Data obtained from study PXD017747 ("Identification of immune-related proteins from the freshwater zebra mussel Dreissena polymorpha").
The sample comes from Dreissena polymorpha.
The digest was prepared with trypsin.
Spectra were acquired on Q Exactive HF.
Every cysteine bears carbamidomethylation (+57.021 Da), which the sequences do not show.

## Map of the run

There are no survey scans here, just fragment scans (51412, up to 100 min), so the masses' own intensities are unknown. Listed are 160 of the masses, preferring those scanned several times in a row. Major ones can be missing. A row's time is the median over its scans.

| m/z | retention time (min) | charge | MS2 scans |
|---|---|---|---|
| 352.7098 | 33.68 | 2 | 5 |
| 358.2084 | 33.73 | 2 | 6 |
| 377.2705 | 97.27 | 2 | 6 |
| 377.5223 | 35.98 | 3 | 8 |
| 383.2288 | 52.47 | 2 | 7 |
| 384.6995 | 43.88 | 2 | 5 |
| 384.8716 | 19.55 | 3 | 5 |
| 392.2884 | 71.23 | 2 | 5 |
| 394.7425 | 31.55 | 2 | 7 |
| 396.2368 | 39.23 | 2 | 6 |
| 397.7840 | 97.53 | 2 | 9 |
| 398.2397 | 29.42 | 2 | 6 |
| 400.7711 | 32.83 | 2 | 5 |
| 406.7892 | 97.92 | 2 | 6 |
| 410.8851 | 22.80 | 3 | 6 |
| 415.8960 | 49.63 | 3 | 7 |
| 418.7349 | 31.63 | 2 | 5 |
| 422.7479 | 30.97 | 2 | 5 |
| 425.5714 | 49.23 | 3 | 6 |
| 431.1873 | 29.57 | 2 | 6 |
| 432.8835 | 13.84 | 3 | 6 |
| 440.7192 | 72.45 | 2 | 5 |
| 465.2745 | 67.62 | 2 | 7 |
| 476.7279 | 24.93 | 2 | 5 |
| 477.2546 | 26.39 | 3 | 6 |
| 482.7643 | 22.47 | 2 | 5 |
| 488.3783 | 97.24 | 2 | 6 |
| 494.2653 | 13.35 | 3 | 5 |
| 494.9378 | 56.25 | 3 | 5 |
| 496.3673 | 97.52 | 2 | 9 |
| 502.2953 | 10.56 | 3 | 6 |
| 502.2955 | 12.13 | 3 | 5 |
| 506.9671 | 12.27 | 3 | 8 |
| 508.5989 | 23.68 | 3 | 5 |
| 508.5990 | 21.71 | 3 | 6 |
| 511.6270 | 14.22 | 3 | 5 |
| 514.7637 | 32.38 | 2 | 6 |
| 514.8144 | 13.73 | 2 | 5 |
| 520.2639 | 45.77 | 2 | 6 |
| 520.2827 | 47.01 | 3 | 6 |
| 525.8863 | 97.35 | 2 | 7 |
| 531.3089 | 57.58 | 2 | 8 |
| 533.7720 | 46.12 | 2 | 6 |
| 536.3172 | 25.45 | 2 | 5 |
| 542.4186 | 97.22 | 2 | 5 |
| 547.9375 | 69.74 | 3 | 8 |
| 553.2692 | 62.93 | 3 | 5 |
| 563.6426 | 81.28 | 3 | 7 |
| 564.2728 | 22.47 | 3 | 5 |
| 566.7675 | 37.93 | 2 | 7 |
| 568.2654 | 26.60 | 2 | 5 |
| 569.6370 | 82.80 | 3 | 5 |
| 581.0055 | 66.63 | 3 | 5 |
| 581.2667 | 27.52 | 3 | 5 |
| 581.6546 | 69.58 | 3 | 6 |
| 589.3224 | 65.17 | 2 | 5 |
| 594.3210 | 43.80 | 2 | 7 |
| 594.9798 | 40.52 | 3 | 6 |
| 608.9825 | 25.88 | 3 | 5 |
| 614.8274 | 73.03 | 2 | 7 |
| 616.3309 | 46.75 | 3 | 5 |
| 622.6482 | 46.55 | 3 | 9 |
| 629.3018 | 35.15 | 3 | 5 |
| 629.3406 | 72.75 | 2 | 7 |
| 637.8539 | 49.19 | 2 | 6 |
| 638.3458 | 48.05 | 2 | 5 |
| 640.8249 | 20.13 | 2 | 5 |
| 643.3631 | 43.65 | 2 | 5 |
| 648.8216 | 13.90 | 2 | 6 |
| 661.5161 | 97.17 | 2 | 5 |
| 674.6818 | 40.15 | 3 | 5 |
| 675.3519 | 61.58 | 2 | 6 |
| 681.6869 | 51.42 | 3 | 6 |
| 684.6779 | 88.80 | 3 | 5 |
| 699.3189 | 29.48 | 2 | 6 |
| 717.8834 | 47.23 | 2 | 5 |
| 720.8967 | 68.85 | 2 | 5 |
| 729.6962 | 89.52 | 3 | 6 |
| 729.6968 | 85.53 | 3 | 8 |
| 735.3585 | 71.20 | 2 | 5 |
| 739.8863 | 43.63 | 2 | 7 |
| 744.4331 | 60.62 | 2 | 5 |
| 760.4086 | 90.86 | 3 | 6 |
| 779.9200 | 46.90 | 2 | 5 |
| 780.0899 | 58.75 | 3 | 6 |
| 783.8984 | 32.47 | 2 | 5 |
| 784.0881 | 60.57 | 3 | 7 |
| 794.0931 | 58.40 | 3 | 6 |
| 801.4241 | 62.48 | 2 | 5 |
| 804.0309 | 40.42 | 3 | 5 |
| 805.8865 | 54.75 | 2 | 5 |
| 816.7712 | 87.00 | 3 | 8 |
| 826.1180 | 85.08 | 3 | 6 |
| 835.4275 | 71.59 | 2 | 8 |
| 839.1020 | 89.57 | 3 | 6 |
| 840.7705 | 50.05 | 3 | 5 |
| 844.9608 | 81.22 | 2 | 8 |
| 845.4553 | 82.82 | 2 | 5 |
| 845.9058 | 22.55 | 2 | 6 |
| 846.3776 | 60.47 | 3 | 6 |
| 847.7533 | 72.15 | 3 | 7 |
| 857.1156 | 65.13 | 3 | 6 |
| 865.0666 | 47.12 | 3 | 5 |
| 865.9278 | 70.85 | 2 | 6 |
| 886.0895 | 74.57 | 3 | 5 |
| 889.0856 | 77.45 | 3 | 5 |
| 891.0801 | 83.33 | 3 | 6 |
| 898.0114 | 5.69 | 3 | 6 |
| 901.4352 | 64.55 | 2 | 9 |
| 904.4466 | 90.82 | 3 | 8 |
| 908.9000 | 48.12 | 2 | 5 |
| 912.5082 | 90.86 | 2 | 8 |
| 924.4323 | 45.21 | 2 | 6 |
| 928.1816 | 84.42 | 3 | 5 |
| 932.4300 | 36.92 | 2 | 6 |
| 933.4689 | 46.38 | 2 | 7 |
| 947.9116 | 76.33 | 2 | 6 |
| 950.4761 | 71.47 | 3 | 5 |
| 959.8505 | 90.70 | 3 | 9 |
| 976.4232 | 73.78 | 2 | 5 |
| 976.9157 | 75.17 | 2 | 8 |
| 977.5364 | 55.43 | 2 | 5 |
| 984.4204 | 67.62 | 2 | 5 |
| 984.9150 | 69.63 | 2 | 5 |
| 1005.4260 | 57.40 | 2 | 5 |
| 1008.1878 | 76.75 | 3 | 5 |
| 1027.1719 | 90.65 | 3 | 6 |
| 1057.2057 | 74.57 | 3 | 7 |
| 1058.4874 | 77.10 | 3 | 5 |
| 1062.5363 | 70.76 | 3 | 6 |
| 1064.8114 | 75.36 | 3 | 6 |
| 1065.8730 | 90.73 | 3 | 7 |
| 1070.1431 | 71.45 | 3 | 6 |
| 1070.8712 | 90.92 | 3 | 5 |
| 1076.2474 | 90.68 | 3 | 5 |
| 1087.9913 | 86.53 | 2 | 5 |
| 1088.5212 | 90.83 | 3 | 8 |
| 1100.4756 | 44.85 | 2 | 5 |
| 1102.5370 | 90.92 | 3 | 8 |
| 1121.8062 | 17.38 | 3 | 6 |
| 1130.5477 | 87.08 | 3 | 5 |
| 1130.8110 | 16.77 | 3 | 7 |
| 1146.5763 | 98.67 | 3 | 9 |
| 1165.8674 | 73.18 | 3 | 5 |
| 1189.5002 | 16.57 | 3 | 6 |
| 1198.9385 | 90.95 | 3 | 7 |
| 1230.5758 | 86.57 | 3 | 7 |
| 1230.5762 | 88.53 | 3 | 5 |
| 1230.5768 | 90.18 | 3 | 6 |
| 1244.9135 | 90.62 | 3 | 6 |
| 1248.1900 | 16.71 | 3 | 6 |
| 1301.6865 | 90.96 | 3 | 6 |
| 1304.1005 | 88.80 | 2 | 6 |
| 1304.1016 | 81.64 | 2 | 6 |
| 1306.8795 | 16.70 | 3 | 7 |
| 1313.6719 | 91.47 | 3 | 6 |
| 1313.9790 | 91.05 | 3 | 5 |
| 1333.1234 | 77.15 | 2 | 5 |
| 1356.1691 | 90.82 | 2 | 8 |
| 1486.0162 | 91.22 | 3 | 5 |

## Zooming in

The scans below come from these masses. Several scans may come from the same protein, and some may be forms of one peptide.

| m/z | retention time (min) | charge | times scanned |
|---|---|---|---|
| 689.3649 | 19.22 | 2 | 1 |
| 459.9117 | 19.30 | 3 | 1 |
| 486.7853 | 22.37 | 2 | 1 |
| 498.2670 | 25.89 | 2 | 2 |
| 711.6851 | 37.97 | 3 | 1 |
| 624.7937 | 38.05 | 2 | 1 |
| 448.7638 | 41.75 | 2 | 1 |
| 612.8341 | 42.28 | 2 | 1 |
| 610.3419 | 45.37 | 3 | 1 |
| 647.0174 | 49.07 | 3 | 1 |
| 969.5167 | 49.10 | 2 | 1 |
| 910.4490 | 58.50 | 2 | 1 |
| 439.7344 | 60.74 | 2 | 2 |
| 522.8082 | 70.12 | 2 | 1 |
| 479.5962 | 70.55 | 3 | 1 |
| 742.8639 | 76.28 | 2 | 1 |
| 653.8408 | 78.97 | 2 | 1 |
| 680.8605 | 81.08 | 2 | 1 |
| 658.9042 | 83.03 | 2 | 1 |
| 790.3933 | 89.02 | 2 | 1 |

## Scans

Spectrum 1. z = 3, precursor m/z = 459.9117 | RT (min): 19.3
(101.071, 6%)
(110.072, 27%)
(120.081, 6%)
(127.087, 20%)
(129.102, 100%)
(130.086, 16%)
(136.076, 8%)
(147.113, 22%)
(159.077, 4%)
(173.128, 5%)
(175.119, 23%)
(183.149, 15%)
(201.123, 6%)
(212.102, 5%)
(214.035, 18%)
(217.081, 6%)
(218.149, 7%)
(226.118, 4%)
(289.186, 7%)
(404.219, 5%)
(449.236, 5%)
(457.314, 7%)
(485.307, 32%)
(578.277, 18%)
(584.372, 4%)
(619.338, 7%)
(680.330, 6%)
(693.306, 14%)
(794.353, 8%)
Peptide call: KVTGVVTDSSDAAK (confidence 0.99)
Peak identities:
y1	147.113
y2	218.149
y3	289.186
y4	404.219
y6	578.277
y7	693.306
y8	794.353
b5	485.307
b6	584.372
y1-H2O	129.102
y1-NH3	130.086
y2-NH3	201.123
a5	457.314

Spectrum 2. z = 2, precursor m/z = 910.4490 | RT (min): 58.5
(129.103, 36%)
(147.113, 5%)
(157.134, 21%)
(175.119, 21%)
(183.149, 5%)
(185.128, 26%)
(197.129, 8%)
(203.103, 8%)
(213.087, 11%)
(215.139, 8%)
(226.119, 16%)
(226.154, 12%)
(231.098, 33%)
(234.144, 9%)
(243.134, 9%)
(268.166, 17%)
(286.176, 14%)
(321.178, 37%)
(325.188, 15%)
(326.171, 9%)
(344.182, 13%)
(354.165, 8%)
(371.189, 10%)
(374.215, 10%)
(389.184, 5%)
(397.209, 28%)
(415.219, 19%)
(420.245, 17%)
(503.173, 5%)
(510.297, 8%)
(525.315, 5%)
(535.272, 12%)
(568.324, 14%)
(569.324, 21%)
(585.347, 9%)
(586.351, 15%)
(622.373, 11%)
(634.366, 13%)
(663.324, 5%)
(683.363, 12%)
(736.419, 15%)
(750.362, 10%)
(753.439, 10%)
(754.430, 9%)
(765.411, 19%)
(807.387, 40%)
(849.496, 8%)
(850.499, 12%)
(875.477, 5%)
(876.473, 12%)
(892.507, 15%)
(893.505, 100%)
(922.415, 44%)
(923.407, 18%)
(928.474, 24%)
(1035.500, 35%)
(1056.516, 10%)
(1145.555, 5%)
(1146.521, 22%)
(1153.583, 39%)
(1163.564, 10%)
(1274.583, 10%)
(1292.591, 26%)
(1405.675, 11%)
Peptide call: ALTELEQLDGSQDVSSK (confidence 0.99)
Peak identities:
y1	147.113
y2	234.144
y3	321.178
y4	420.245
y5	535.272
y6	663.324
y7	750.362
y8	807.387
y9	922.415
y10	1035.500
y11	1163.564
y12	1292.591
y13	1405.675
b2	185.128
b3	286.176
b4	415.219
y1-H2O	129.103
y11-H2O	1145.555
y11-NH3	1146.521
y12-H2O	1274.583
b3-H2O	268.166
b4-H2O	397.209
b5-H2O	510.297
a2	157.134
int(LT-H2O)	197.129
int(TE-CO)	203.103
int(TE-H2O)	213.087
int(LT)	215.139
int(TE)	231.098
int(EL)	243.134
int(LTE-H2O)	326.171
int(LTE)	344.182
int(LEQ)	371.189

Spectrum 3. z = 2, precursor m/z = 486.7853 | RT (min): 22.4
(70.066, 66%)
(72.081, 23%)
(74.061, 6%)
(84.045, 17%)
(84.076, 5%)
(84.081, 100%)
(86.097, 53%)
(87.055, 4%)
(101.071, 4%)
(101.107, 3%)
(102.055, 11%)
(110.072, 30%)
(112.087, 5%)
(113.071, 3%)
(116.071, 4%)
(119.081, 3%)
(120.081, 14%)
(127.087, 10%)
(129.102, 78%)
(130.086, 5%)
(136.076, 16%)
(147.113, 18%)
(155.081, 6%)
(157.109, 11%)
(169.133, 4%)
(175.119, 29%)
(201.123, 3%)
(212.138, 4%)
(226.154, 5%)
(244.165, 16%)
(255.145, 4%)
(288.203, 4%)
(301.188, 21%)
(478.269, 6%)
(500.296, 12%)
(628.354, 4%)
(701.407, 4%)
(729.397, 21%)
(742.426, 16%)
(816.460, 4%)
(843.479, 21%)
Peptide call: RPVFATGPK (confidence 0.99)
Peak identities:
y1	147.113
y2	244.165
y3	301.188
y8	816.460
b4	500.296
b7	729.397
y1-H2O	129.102
y1-NH3	130.086
y2-H2O	226.154
a7	701.407
prec-NH3^2	478.269
immonium P	70.066
immonium V	72.081
immonium T	74.061
immonium K-NH3	84.081
immonium K	101.107
immonium R-NH3	112.087
immonium F	120.081

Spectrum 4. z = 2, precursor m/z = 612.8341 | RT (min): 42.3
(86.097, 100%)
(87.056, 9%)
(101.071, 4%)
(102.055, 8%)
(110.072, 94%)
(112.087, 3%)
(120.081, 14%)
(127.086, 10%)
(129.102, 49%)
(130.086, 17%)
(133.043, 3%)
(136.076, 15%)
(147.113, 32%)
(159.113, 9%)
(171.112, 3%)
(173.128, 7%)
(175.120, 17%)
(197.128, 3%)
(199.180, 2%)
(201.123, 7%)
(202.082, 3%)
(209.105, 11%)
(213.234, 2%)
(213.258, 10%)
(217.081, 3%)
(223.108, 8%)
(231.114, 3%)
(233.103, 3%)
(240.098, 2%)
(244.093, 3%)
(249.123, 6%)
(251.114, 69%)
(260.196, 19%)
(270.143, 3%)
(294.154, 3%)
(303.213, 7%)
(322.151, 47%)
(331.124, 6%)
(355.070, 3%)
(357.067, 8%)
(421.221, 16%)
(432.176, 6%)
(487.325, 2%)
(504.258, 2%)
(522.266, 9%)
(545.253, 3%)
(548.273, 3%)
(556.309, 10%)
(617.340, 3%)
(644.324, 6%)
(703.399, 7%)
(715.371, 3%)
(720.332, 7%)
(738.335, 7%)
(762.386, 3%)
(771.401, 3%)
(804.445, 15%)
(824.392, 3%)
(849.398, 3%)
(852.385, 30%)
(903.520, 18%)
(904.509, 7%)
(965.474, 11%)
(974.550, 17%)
Peptide call: [+42.0106]-AHAVTSENIIK (confidence 0.99)
Peak identities:
y1	147.113
y2	260.196
y4	487.325
y6	703.399
y7	804.445
y8	903.520
y9	974.550
y10^2	556.309
b2	251.114
b3	322.151
b4	421.221
b5	522.266
b7	738.335
b8	852.385
b9	965.474
y1-H2O	129.102
y1-NH3	130.086
b2-H2O	233.103
b5-H2O	504.258
b7-H2O	720.332
a3	294.154
a8	824.392
int(AV)	171.112
int(VT-CO)	173.128
int(VT)	201.123
int(HA)	209.105
int(SE)	217.081
int(EN)	244.093
int(SEN)	331.124
int(TSEN)	432.176
immonium L/I	86.097
immonium N	87.056
immonium E	102.055
immonium H	110.072

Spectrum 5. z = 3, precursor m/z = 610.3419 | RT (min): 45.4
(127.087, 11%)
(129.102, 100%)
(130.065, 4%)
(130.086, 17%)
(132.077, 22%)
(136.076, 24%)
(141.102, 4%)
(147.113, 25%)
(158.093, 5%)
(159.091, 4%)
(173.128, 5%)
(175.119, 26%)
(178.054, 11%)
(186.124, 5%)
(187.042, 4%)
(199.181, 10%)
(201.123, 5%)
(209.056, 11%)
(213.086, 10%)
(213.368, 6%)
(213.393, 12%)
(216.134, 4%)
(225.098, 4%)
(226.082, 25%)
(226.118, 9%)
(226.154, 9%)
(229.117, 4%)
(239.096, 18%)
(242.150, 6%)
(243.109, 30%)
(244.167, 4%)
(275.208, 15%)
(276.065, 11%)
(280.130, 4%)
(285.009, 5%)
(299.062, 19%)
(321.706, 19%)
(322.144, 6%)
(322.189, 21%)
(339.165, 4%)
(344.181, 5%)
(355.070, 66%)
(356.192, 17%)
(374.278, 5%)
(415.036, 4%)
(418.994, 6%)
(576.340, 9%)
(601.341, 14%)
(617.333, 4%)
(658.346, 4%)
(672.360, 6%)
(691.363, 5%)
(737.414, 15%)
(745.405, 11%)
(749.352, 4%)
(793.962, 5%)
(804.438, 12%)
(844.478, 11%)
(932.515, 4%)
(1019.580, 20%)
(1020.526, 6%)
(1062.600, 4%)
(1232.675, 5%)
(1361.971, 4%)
Peptide call: NQLLQNVSKLDSDVKK (confidence 0.99)
Peak identities:
y1	147.113
y2	275.208
y3	374.278
y5	576.340
y6	691.363
y7	804.438
y9	1019.580
y11	1232.675
y13^2	737.414
y14^2	793.962
b2	243.109
b3	356.192
y1-H2O	129.102
y1-NH3	130.086
y12-NH3^2	672.360
b2-H2O	225.098
b2-NH3	226.082
b3-NH3	339.165

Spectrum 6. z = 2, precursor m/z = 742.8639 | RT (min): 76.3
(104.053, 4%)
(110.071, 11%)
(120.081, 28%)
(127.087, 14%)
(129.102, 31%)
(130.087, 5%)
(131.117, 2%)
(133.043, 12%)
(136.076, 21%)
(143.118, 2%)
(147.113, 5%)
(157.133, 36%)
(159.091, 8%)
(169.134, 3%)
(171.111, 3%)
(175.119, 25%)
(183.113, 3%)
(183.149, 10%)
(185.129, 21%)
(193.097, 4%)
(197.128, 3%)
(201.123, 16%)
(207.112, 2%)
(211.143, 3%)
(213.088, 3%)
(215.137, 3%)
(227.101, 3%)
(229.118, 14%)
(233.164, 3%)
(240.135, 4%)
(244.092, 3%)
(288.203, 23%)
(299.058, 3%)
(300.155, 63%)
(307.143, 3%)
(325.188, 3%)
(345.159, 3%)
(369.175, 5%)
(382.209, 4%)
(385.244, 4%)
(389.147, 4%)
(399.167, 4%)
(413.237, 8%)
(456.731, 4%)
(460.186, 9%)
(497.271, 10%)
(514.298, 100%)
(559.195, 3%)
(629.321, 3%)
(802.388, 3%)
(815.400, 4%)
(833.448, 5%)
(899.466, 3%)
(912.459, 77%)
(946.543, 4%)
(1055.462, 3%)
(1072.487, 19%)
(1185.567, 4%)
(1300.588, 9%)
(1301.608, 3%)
Peptide call: AIDLCPWDPELR (confidence 0.99)
Peak identities:
y1	175.119
y2	288.203
y4	514.298
y5	629.321
y6	815.400
y7	912.459
y7^2	456.731
y8	1072.487
y9	1185.567
y10	1300.588
b2	185.129
b3	300.155
b4	413.237
y4-NH3	497.271
y8-NH3	1055.462
a2	157.133
a4	385.244
int(ID-CO)	201.123
int(DP)	213.088
int(PE)	227.101
int(ID)	229.118
int(DLC)	389.147
int(PWD)	399.167
int(CPWD)	559.195
immonium C(cam)	133.043
immonium W	159.091

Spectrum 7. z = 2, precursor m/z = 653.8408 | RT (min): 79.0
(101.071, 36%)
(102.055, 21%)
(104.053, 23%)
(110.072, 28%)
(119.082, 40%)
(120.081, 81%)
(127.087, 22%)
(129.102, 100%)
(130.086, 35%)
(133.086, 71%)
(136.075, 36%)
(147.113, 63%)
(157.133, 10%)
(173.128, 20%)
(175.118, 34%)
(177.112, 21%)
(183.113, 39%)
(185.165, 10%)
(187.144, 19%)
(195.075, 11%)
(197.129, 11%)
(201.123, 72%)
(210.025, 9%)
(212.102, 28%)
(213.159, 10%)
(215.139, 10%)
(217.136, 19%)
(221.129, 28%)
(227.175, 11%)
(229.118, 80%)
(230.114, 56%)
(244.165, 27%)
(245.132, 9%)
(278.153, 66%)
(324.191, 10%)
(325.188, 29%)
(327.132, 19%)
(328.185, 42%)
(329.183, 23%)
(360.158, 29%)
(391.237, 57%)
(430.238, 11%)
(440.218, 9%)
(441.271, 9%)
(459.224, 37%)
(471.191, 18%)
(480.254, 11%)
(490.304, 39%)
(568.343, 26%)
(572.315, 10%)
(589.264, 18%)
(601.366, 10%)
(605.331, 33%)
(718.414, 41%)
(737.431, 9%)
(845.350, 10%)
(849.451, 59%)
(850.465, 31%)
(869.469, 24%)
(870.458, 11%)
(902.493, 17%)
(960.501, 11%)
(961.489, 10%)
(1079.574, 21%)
Peptide call: LDTQMLDVLMK (confidence 0.99)
Peak identities:
y1	147.113
y2	278.153
y3	391.237
y4	490.304
y5	605.331
y6	718.414
y7	849.451
b2	229.118
b5	589.264
y1-H2O	129.102
y1-NH3	130.086
y8-H2O^2	480.254
b4-H2O	440.218
a2	201.123
int(LDV)	328.185
int(MLD)	360.158
int(LDVL)	441.271
int(MLDV)	459.224
immonium Q	101.071
immonium M	104.053

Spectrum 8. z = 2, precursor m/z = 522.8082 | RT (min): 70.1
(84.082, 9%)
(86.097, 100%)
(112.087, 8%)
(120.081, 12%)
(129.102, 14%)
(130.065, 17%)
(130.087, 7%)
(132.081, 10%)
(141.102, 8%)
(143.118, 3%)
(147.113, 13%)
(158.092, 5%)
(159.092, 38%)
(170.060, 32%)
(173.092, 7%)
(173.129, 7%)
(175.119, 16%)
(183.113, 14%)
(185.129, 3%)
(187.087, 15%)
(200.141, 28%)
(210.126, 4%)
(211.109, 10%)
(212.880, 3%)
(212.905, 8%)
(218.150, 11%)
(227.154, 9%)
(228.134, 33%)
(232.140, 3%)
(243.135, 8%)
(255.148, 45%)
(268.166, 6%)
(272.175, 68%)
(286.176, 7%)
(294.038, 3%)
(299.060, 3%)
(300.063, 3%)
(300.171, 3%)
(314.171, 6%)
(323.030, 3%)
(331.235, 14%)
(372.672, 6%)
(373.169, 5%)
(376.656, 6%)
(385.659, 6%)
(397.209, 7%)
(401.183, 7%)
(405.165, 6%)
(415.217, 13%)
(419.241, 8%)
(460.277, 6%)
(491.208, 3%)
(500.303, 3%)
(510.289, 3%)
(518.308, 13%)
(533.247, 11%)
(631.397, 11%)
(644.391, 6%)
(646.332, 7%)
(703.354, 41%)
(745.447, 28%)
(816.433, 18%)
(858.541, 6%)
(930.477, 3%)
Peptide call: WITALELAK (confidence 0.99)
Peak identities:
y1	147.113
y2	218.150
y3	331.235
y4	460.277
y7	745.447
b2	300.171
y1-H2O	129.102
y1-NH3	130.087
y2-H2O	200.141
a2	272.175
int(ITA-H2O)	268.166
int(ITA)	286.176
int(ALE)	314.171
int(TALE)	415.217
immonium K-NH3	84.082
immonium L/I	86.097
immonium W	159.092

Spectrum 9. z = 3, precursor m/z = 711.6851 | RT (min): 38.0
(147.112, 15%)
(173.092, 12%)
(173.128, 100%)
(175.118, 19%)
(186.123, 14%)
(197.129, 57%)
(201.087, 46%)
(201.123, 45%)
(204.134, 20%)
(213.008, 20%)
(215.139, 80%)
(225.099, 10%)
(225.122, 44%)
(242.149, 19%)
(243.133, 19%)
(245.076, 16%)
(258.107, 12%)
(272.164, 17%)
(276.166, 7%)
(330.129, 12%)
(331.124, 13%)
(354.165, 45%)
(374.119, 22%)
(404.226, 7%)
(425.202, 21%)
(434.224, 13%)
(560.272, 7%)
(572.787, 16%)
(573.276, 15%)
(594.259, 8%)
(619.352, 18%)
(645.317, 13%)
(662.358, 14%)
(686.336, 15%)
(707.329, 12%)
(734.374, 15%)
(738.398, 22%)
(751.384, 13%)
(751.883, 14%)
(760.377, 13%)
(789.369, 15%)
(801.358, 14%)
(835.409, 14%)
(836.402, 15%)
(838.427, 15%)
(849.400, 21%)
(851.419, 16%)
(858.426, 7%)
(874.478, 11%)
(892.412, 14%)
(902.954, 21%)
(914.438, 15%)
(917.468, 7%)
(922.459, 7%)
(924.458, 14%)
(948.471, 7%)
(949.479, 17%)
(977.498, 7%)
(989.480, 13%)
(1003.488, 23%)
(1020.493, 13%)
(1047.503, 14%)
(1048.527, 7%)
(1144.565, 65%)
Peptide call: SLAEQVSHHPPTAALCTEGK (confidence 0.99)
Peak identities:
y1	147.112
y2	204.134
y4	434.224
y5	594.259
y6	707.329
y8	849.400
y10	1047.503
y11	1144.565
y11^2	572.787
b2	201.123
b3	272.164
b9	989.480
y2-H2O	186.123
y7-H2O	760.377
b17-NH3^2	892.412
a2	173.128

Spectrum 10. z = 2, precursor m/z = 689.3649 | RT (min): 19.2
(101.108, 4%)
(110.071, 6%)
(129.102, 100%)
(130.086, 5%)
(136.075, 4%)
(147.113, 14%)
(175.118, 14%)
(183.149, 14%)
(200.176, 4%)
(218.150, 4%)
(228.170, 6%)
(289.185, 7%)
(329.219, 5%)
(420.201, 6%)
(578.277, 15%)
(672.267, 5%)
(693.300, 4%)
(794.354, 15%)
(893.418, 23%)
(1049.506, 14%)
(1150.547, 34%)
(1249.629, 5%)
The same neutral mass as scan 1, at another charge and at about the same time. Shared peaks include that scan's y1, y2, y3, y6, y7 and y8.
Peptide call: KVTGVVTDSSDAAK (confidence 0.99)
Peak identities:
y1	147.113
y2	218.150
y3	289.185
y6	578.277
y7	693.300
y8	794.354
y9	893.418
y11	1049.506
y12	1150.547
y13	1249.629
b2	228.170
b3	329.219
y1-H2O	129.102
y1-NH3	130.086
a1	101.108
a2	200.176

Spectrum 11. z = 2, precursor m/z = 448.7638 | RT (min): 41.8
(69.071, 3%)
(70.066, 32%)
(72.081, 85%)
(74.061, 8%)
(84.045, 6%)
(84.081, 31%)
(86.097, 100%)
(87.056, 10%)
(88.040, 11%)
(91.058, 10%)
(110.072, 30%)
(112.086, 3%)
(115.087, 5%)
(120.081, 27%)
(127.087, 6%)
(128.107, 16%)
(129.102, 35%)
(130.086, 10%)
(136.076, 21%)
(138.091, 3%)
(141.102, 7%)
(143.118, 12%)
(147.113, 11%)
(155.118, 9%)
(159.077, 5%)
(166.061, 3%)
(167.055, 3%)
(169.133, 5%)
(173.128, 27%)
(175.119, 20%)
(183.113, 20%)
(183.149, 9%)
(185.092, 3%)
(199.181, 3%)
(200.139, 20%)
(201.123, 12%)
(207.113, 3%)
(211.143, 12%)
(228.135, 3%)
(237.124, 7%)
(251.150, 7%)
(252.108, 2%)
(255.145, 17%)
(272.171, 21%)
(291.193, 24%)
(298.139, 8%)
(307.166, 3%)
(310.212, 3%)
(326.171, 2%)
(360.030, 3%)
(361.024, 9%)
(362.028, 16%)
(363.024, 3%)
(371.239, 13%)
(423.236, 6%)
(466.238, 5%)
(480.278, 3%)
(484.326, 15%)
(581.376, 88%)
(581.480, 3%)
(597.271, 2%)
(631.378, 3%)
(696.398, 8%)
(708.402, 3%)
Peptide call: VTDPLVPR (confidence 0.99)
Peak identities:
y1	175.119
y2	272.171
y3	371.239
y4	484.326
y5	581.376
y5^2	291.193
y6	696.398
b2	201.123
y2-NH3	255.145
b2-H2O	183.113
b3-H2O	298.139
a2	173.128
int(PL-CO)	183.149
int(PL)	211.143
int(PLV)	310.212
int(DPL)	326.171
immonium P	70.066
immonium V	72.081
immonium T	74.061
immonium L/I	86.097
immonium D	88.040
immonium R-NH3	112.086

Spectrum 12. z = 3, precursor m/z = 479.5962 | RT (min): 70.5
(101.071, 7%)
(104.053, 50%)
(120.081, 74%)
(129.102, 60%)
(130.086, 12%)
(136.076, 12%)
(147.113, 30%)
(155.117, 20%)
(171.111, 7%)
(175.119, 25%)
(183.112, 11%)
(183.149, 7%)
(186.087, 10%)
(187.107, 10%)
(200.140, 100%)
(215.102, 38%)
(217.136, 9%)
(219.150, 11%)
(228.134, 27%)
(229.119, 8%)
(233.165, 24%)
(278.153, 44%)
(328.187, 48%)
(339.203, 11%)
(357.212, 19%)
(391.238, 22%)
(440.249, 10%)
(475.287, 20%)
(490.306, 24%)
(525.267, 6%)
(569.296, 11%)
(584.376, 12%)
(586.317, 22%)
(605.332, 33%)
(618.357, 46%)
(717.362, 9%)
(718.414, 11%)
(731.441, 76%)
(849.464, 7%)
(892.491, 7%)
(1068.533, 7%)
Peptide call: KLDTQMLDVLMK via the M+2 peak (confidence 0.99)
Peak identities:
y1	147.113
y2	278.153
y3	391.238
y4	490.306
y5	605.332
y6	718.414
y7	849.464
b3	357.212
b5	586.317
b6	717.362
y1-H2O	129.102
y1-NH3	130.086
b3-H2O	339.203
b4-H2O	440.249
b5-NH3	569.296
int(LDV)	328.187
immonium Q	101.071
immonium M	104.053

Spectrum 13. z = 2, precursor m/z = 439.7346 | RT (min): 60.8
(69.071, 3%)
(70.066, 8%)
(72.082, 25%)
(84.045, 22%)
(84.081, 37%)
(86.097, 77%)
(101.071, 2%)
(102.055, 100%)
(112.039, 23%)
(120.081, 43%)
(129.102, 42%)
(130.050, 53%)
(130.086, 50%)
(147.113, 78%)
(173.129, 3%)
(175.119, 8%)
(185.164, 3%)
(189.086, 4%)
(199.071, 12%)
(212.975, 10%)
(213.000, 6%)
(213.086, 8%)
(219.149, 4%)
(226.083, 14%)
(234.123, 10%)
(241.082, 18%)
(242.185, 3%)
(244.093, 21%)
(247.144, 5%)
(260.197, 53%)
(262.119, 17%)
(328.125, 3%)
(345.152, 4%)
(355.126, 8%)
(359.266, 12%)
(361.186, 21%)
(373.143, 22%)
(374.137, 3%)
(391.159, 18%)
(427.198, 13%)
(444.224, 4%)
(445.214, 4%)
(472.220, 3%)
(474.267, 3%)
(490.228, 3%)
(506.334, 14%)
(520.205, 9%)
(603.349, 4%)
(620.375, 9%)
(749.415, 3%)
Peptide call: EENFVLK (confidence 0.99)
Peak identities:
y1	147.113
y2	260.197
y3	359.266
y4	506.334
y5	620.375
y6	749.415
b4	520.205
y1-H2O	129.102
y1-NH3	130.086
y2-H2O	242.185
y5-NH3	603.349
b2-H2O	241.082
b3-H2O	355.126
a1	102.055
int(FV-CO)	219.149
int(EN-H2O)	226.083
int(NF-CO)	234.123
int(EN)	244.093
int(FV)	247.144
int(NF)	262.119
int(NFV)	361.186
int(ENF)	391.159
int(ENFV)	490.228
immonium V	72.082
immonium E-H2O	84.045
immonium K-NH3	84.081
immonium L/I	86.097
immonium F	120.081

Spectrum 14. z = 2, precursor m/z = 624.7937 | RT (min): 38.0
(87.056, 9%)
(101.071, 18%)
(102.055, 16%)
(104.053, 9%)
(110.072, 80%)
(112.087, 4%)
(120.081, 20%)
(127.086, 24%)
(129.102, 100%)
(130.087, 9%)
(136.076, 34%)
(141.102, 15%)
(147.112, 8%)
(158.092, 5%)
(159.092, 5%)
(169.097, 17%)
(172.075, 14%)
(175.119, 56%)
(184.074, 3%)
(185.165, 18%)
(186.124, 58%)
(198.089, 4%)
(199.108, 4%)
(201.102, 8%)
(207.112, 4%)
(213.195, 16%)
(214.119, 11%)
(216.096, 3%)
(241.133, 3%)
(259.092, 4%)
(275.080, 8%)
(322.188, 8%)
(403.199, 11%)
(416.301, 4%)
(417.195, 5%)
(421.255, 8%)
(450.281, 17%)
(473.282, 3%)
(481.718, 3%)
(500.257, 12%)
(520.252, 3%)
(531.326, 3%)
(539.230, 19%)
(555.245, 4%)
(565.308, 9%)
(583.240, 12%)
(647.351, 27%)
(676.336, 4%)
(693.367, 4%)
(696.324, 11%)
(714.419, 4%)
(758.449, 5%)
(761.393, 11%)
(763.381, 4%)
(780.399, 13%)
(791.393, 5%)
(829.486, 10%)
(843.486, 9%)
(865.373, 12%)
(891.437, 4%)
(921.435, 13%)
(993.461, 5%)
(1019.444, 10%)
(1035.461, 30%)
Peptide call: NVNCNPEVFR (confidence 0.99)
Peak identities:
y1	175.119
y2	322.188
y3	421.255
y5	647.351
y6	761.393
y8	1035.461
b2	214.119
y1-NH3	158.092
a1	87.056
a2	186.124
immonium E	102.055
immonium R-NH3	112.087
immonium F	120.081
Another precursor seems to contribute: VKENAGEESVANLDKLR [z=3] - y3 416.301, y4 531.326, y6 758.449, y7 829.486

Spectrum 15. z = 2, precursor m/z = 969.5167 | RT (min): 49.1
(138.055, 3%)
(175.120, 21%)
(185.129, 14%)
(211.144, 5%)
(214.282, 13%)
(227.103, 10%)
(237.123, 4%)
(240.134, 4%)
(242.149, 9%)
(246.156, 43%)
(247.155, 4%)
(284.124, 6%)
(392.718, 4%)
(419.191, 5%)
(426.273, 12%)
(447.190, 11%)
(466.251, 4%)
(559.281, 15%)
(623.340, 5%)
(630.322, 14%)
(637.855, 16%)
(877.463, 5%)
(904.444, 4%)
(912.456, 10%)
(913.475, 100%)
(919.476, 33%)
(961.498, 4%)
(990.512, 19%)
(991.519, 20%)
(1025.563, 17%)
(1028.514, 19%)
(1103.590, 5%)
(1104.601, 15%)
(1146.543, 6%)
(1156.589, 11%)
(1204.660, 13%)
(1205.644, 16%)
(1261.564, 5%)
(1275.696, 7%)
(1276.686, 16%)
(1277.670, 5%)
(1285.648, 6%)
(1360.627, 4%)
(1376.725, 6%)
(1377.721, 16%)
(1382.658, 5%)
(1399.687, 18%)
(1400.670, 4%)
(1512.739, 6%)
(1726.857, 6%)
Peptide call: LAIQLNEKDPSVAPTDAR (confidence 0.99)
Peak identities:
y1	175.120
y2	246.156
y5	559.281
y6	630.322
y9	913.475
y10	1028.514
y11	1156.589
y12	1285.648
y13	1399.687
y16^2	877.463
b2	185.129
b4	426.273
b9	1025.563
y13-NH3	1382.658
b10-H2O	1104.601
int(IQ)	242.149
Another precursor seems to contribute: IPEGYTATLAPQEVGPHR [z=2] - b2 211.144, y4 466.251, y8 919.476, y9 990.512, y13 1376.725

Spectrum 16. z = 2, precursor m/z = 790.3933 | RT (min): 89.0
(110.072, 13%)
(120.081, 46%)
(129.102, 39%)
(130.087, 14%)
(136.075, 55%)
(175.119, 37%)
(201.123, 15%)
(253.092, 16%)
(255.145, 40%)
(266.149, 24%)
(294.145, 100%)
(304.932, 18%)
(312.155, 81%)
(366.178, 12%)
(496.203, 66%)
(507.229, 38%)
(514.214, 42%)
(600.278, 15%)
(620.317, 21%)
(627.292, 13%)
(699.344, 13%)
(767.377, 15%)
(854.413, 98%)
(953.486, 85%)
Peptide call: [-17.0265]-QTVSDIVSFLHDHV (confidence 0.99)
Peak identities:
y2	255.145
y4	507.229
y5	620.317
y6	767.377
y7	854.413
y8	953.486
b3	312.155
b5	514.214
b6	627.292
b3-H2O	294.145
b5-H2O	496.203
int(TV)	201.123
int(HD)	253.092
int(LHD)	366.178
immonium H	110.072
immonium F	120.081

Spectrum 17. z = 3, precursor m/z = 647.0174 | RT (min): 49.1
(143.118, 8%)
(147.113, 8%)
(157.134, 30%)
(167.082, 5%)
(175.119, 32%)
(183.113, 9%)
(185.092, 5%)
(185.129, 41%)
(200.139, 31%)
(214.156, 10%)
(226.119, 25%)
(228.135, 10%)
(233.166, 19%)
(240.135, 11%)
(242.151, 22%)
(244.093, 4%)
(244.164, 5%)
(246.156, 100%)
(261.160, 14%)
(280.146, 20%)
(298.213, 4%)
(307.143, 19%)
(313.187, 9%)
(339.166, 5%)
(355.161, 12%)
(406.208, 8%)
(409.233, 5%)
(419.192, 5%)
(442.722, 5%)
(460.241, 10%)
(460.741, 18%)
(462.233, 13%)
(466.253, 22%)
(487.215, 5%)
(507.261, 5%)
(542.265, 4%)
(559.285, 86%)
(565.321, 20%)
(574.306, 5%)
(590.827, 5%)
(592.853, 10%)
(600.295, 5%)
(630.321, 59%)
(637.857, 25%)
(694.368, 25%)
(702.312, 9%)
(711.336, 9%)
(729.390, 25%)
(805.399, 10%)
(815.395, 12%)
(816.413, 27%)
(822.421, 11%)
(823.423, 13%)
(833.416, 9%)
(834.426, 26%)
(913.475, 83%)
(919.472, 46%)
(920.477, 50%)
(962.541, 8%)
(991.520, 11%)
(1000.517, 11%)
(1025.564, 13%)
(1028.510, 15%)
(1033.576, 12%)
Peptide call: LAIQLNEKDPSVAPTDAR via the M+1 peak (confidence 0.99)
Peak identities:
y1	175.119
y2	246.156
y4	462.233
y5	559.285
y5^2	280.146
y6	630.321
y7	729.390
y9	913.475
y10	1028.510
b2	185.129
b3	298.213
b9	1025.564
a2	157.134
int(PS-H2O)	167.082
int(PS)	185.092
int(LN-CO)	200.139
int(IQ-CO)	214.156
int(LN)	228.135
int(IQ)	242.151
int(NE)	244.093
int(AIQ)	313.187
int(NEKD)	487.215

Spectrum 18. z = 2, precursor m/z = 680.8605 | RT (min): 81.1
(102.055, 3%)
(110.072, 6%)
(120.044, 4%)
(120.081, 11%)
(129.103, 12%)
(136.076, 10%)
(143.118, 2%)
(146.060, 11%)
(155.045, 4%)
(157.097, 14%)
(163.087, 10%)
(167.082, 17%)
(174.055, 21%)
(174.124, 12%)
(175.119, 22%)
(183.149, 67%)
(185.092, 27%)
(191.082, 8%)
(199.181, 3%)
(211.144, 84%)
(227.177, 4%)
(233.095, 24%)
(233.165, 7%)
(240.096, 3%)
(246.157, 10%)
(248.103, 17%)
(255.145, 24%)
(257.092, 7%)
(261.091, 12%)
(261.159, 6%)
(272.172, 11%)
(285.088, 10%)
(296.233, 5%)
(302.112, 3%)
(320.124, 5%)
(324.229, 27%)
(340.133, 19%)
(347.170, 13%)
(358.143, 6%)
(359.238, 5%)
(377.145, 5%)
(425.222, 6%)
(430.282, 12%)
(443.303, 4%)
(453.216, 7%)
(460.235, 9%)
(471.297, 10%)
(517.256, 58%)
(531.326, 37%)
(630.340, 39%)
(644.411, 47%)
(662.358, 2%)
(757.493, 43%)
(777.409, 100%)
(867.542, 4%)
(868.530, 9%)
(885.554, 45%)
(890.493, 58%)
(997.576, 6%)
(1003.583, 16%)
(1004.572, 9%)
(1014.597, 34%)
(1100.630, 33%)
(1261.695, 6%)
Peptide call: EMPLIFIGGMPR (confidence 0.99)
Peak identities:
y1	175.119
y2	272.172
y4	460.235
y5	517.256
y6	630.340
y7	777.409
y8	890.493
y9	1003.583
y10	1100.630
b2	261.091
b3	358.143
y2-NH3	255.145
b3-H2O	340.133
b4-H2O	453.216
a1	102.055
a2	233.095
int(PLI)	324.229
int(PLIF)	471.297
immonium F	120.081

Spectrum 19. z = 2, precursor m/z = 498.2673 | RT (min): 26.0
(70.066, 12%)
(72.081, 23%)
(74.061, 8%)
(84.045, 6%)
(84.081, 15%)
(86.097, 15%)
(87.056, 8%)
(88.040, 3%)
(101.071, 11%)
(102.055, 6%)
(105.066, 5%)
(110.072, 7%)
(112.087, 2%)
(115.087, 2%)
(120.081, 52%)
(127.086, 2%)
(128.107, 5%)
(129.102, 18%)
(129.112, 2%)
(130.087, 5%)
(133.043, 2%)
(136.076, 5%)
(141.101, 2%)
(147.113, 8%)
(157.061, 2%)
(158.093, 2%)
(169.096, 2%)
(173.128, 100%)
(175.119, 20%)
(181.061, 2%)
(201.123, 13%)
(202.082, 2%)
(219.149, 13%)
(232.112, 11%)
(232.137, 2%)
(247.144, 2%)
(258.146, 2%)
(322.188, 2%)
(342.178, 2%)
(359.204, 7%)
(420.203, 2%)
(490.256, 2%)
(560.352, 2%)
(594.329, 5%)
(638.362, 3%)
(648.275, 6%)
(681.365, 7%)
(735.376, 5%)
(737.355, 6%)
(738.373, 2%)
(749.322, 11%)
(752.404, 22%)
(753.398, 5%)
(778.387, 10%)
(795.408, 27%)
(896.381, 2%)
Peptide call: TVNSTK[+43.0058]FR (confidence 0.90)
Peak identities:
y1	175.119
y2	322.188
y4	594.329
y5	681.365
y6	795.408
b2	201.123
y1-NH3	158.093
y6-NH3	778.387
a1	74.061
a2	173.128
int(NS)	202.082
immonium V	72.081
immonium N	87.056
immonium R-NH3	112.087
immonium F	120.081
immonium R	129.112

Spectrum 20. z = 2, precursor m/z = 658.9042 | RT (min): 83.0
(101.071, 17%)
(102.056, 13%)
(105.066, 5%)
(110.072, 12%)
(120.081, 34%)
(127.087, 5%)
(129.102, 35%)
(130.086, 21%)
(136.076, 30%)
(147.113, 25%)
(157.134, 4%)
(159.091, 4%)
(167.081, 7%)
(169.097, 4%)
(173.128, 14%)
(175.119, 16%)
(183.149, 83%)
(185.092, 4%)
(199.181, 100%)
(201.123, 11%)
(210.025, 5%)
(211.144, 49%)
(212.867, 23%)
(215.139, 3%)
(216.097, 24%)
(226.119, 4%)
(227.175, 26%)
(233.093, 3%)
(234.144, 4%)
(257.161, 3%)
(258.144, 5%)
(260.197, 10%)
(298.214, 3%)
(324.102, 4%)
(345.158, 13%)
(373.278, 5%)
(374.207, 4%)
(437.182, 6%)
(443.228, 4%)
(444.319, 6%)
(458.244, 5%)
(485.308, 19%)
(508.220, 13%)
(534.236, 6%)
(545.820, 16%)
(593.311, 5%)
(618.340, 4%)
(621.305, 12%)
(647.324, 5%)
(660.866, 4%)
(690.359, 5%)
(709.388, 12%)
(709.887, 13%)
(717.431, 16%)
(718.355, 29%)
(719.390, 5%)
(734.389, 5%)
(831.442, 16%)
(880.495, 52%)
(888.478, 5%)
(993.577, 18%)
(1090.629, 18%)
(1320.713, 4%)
Peptide call: LIPLYCLALLK (confidence 0.99)
Peak identities:
y1	147.113
y2	260.197
y3	373.278
y4	444.319
y6	717.431
y7	880.495
y8	993.577
y9	1090.629
y9^2	545.820
b2	227.175
y1-H2O	129.102
y1-NH3	130.086
a2	199.181
int(LAL)	298.214
int(CLA)	345.158
int(PLY)	374.207
int(LYC)	437.182
int(CLAL)	458.244
int(YCLA)	508.220
int(PLYC)	534.236
int(PLYCL)	647.324
int(PLYCLA)	718.355
immonium Y	136.076

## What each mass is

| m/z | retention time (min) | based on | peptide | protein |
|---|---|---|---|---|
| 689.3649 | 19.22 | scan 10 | KVTGVVTDSSDAAK | Oxysterol-binding protein (A0A9D4LFJ3) |
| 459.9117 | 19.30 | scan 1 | KVTGVVTDSSDAAK | Oxysterol-binding protein (A0A9D4LFJ3) |
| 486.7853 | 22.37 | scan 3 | RPVFATGPK | Oxysterol-binding protein (A0A9D4LFJ3) |
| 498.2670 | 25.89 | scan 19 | TVNSTK[+43.0058]FR | Actin-related protein 2/3 complex subunit 5 (A0A9D4KEX7) |
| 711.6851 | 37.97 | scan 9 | SLAEQVSHHPPTAALCTEGK | Oxysterol-binding protein (A0A9D4LFJ3) |
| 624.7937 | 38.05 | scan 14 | NVNCNPEVFR | Uncharacterized protein (A0A9D4M0Y7) |
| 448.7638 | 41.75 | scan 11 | VTDPLVPR | Oxysterol-binding protein (A0A9D4LFJ3) |
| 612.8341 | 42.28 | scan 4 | [+42.0106]-AHAVTSENIIK | PH domain-containing protein (A0A9D4F268) |
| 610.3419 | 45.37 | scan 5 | NQLLQNVSKLDSDVKK | Mitochondria-eating protein (A0A9D4HCR6) |
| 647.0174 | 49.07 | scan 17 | LAIQLNEKDPSVAPTDAR via the M+1 peak | Oxysterol-binding protein (A0A9D4LFJ3) |
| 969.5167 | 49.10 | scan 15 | LAIQLNEKDPSVAPTDAR | Oxysterol-binding protein (A0A9D4LFJ3) |
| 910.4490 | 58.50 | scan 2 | ALTELEQLDGSQDVSSK | Oxysterol-binding protein (A0A9D4LFJ3) |
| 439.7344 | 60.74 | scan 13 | EENFVLK | Mitochondria-eating protein (A0A9D4HCR6) |
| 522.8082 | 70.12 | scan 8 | WITALELAK | Oxysterol-binding protein (A0A9D4LFJ3) |
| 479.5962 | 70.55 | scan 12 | KLDTQMLDVLMK via the M+2 peak | Actin-related protein 2/3 complex subunit 5 (A0A9D4KEX7) |
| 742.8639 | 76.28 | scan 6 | AIDLCPWDPELR | J domain-containing protein (A0A9D4FWL6) |
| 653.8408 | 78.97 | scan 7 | LDTQMLDVLMK | Actin-related protein 2/3 complex subunit 5 (A0A9D4KEX7) |
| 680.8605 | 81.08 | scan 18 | EMPLIFIGGMPR | Protein-tyrosine sulfotransferase (A0A9D4S020) |
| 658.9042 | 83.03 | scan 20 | LIPLYCLALLK | Uncharacterized protein (A0A9D4M0Y7) |
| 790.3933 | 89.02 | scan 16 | [-17.0265]-QTVSDIVSFLHDHV | Alpha/beta hydrolase fold-3 domain-containing protein (A0A9D4RXU5) |

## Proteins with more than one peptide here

- Scans 1, 2, 3, 8, 9, 10, 11, 15 and 17: 7 peptides of Oxysterol-binding protein (DPMN_100244, A0A9D4LFJ3). These scans cover residues 92-100, 152-168, 349-356, 469-488, 579-592, 617-625 and 647-664 of its 785 residues.
- Scans 5 and 13: 2 peptides of Mitochondria-eating protein (DPMN_104258, A0A9D4HCR6). These scans cover residues 14-20 and 73-88 of its 354 residues.
- Scans 7, 12 and 19: 3 peptides of Actin-related protein 2/3 complex subunit 5 (DPMN_111795, A0A9D4KEX7). These scans cover residues 4-11 and 83-94 of its 137 residues.
- Scans 14 and 20: 2 peptides of Uncharacterized protein (DPMN_030957, A0A9D4M0Y7). These scans cover residues 686-695 and 1207-1217 of its 1403 residues.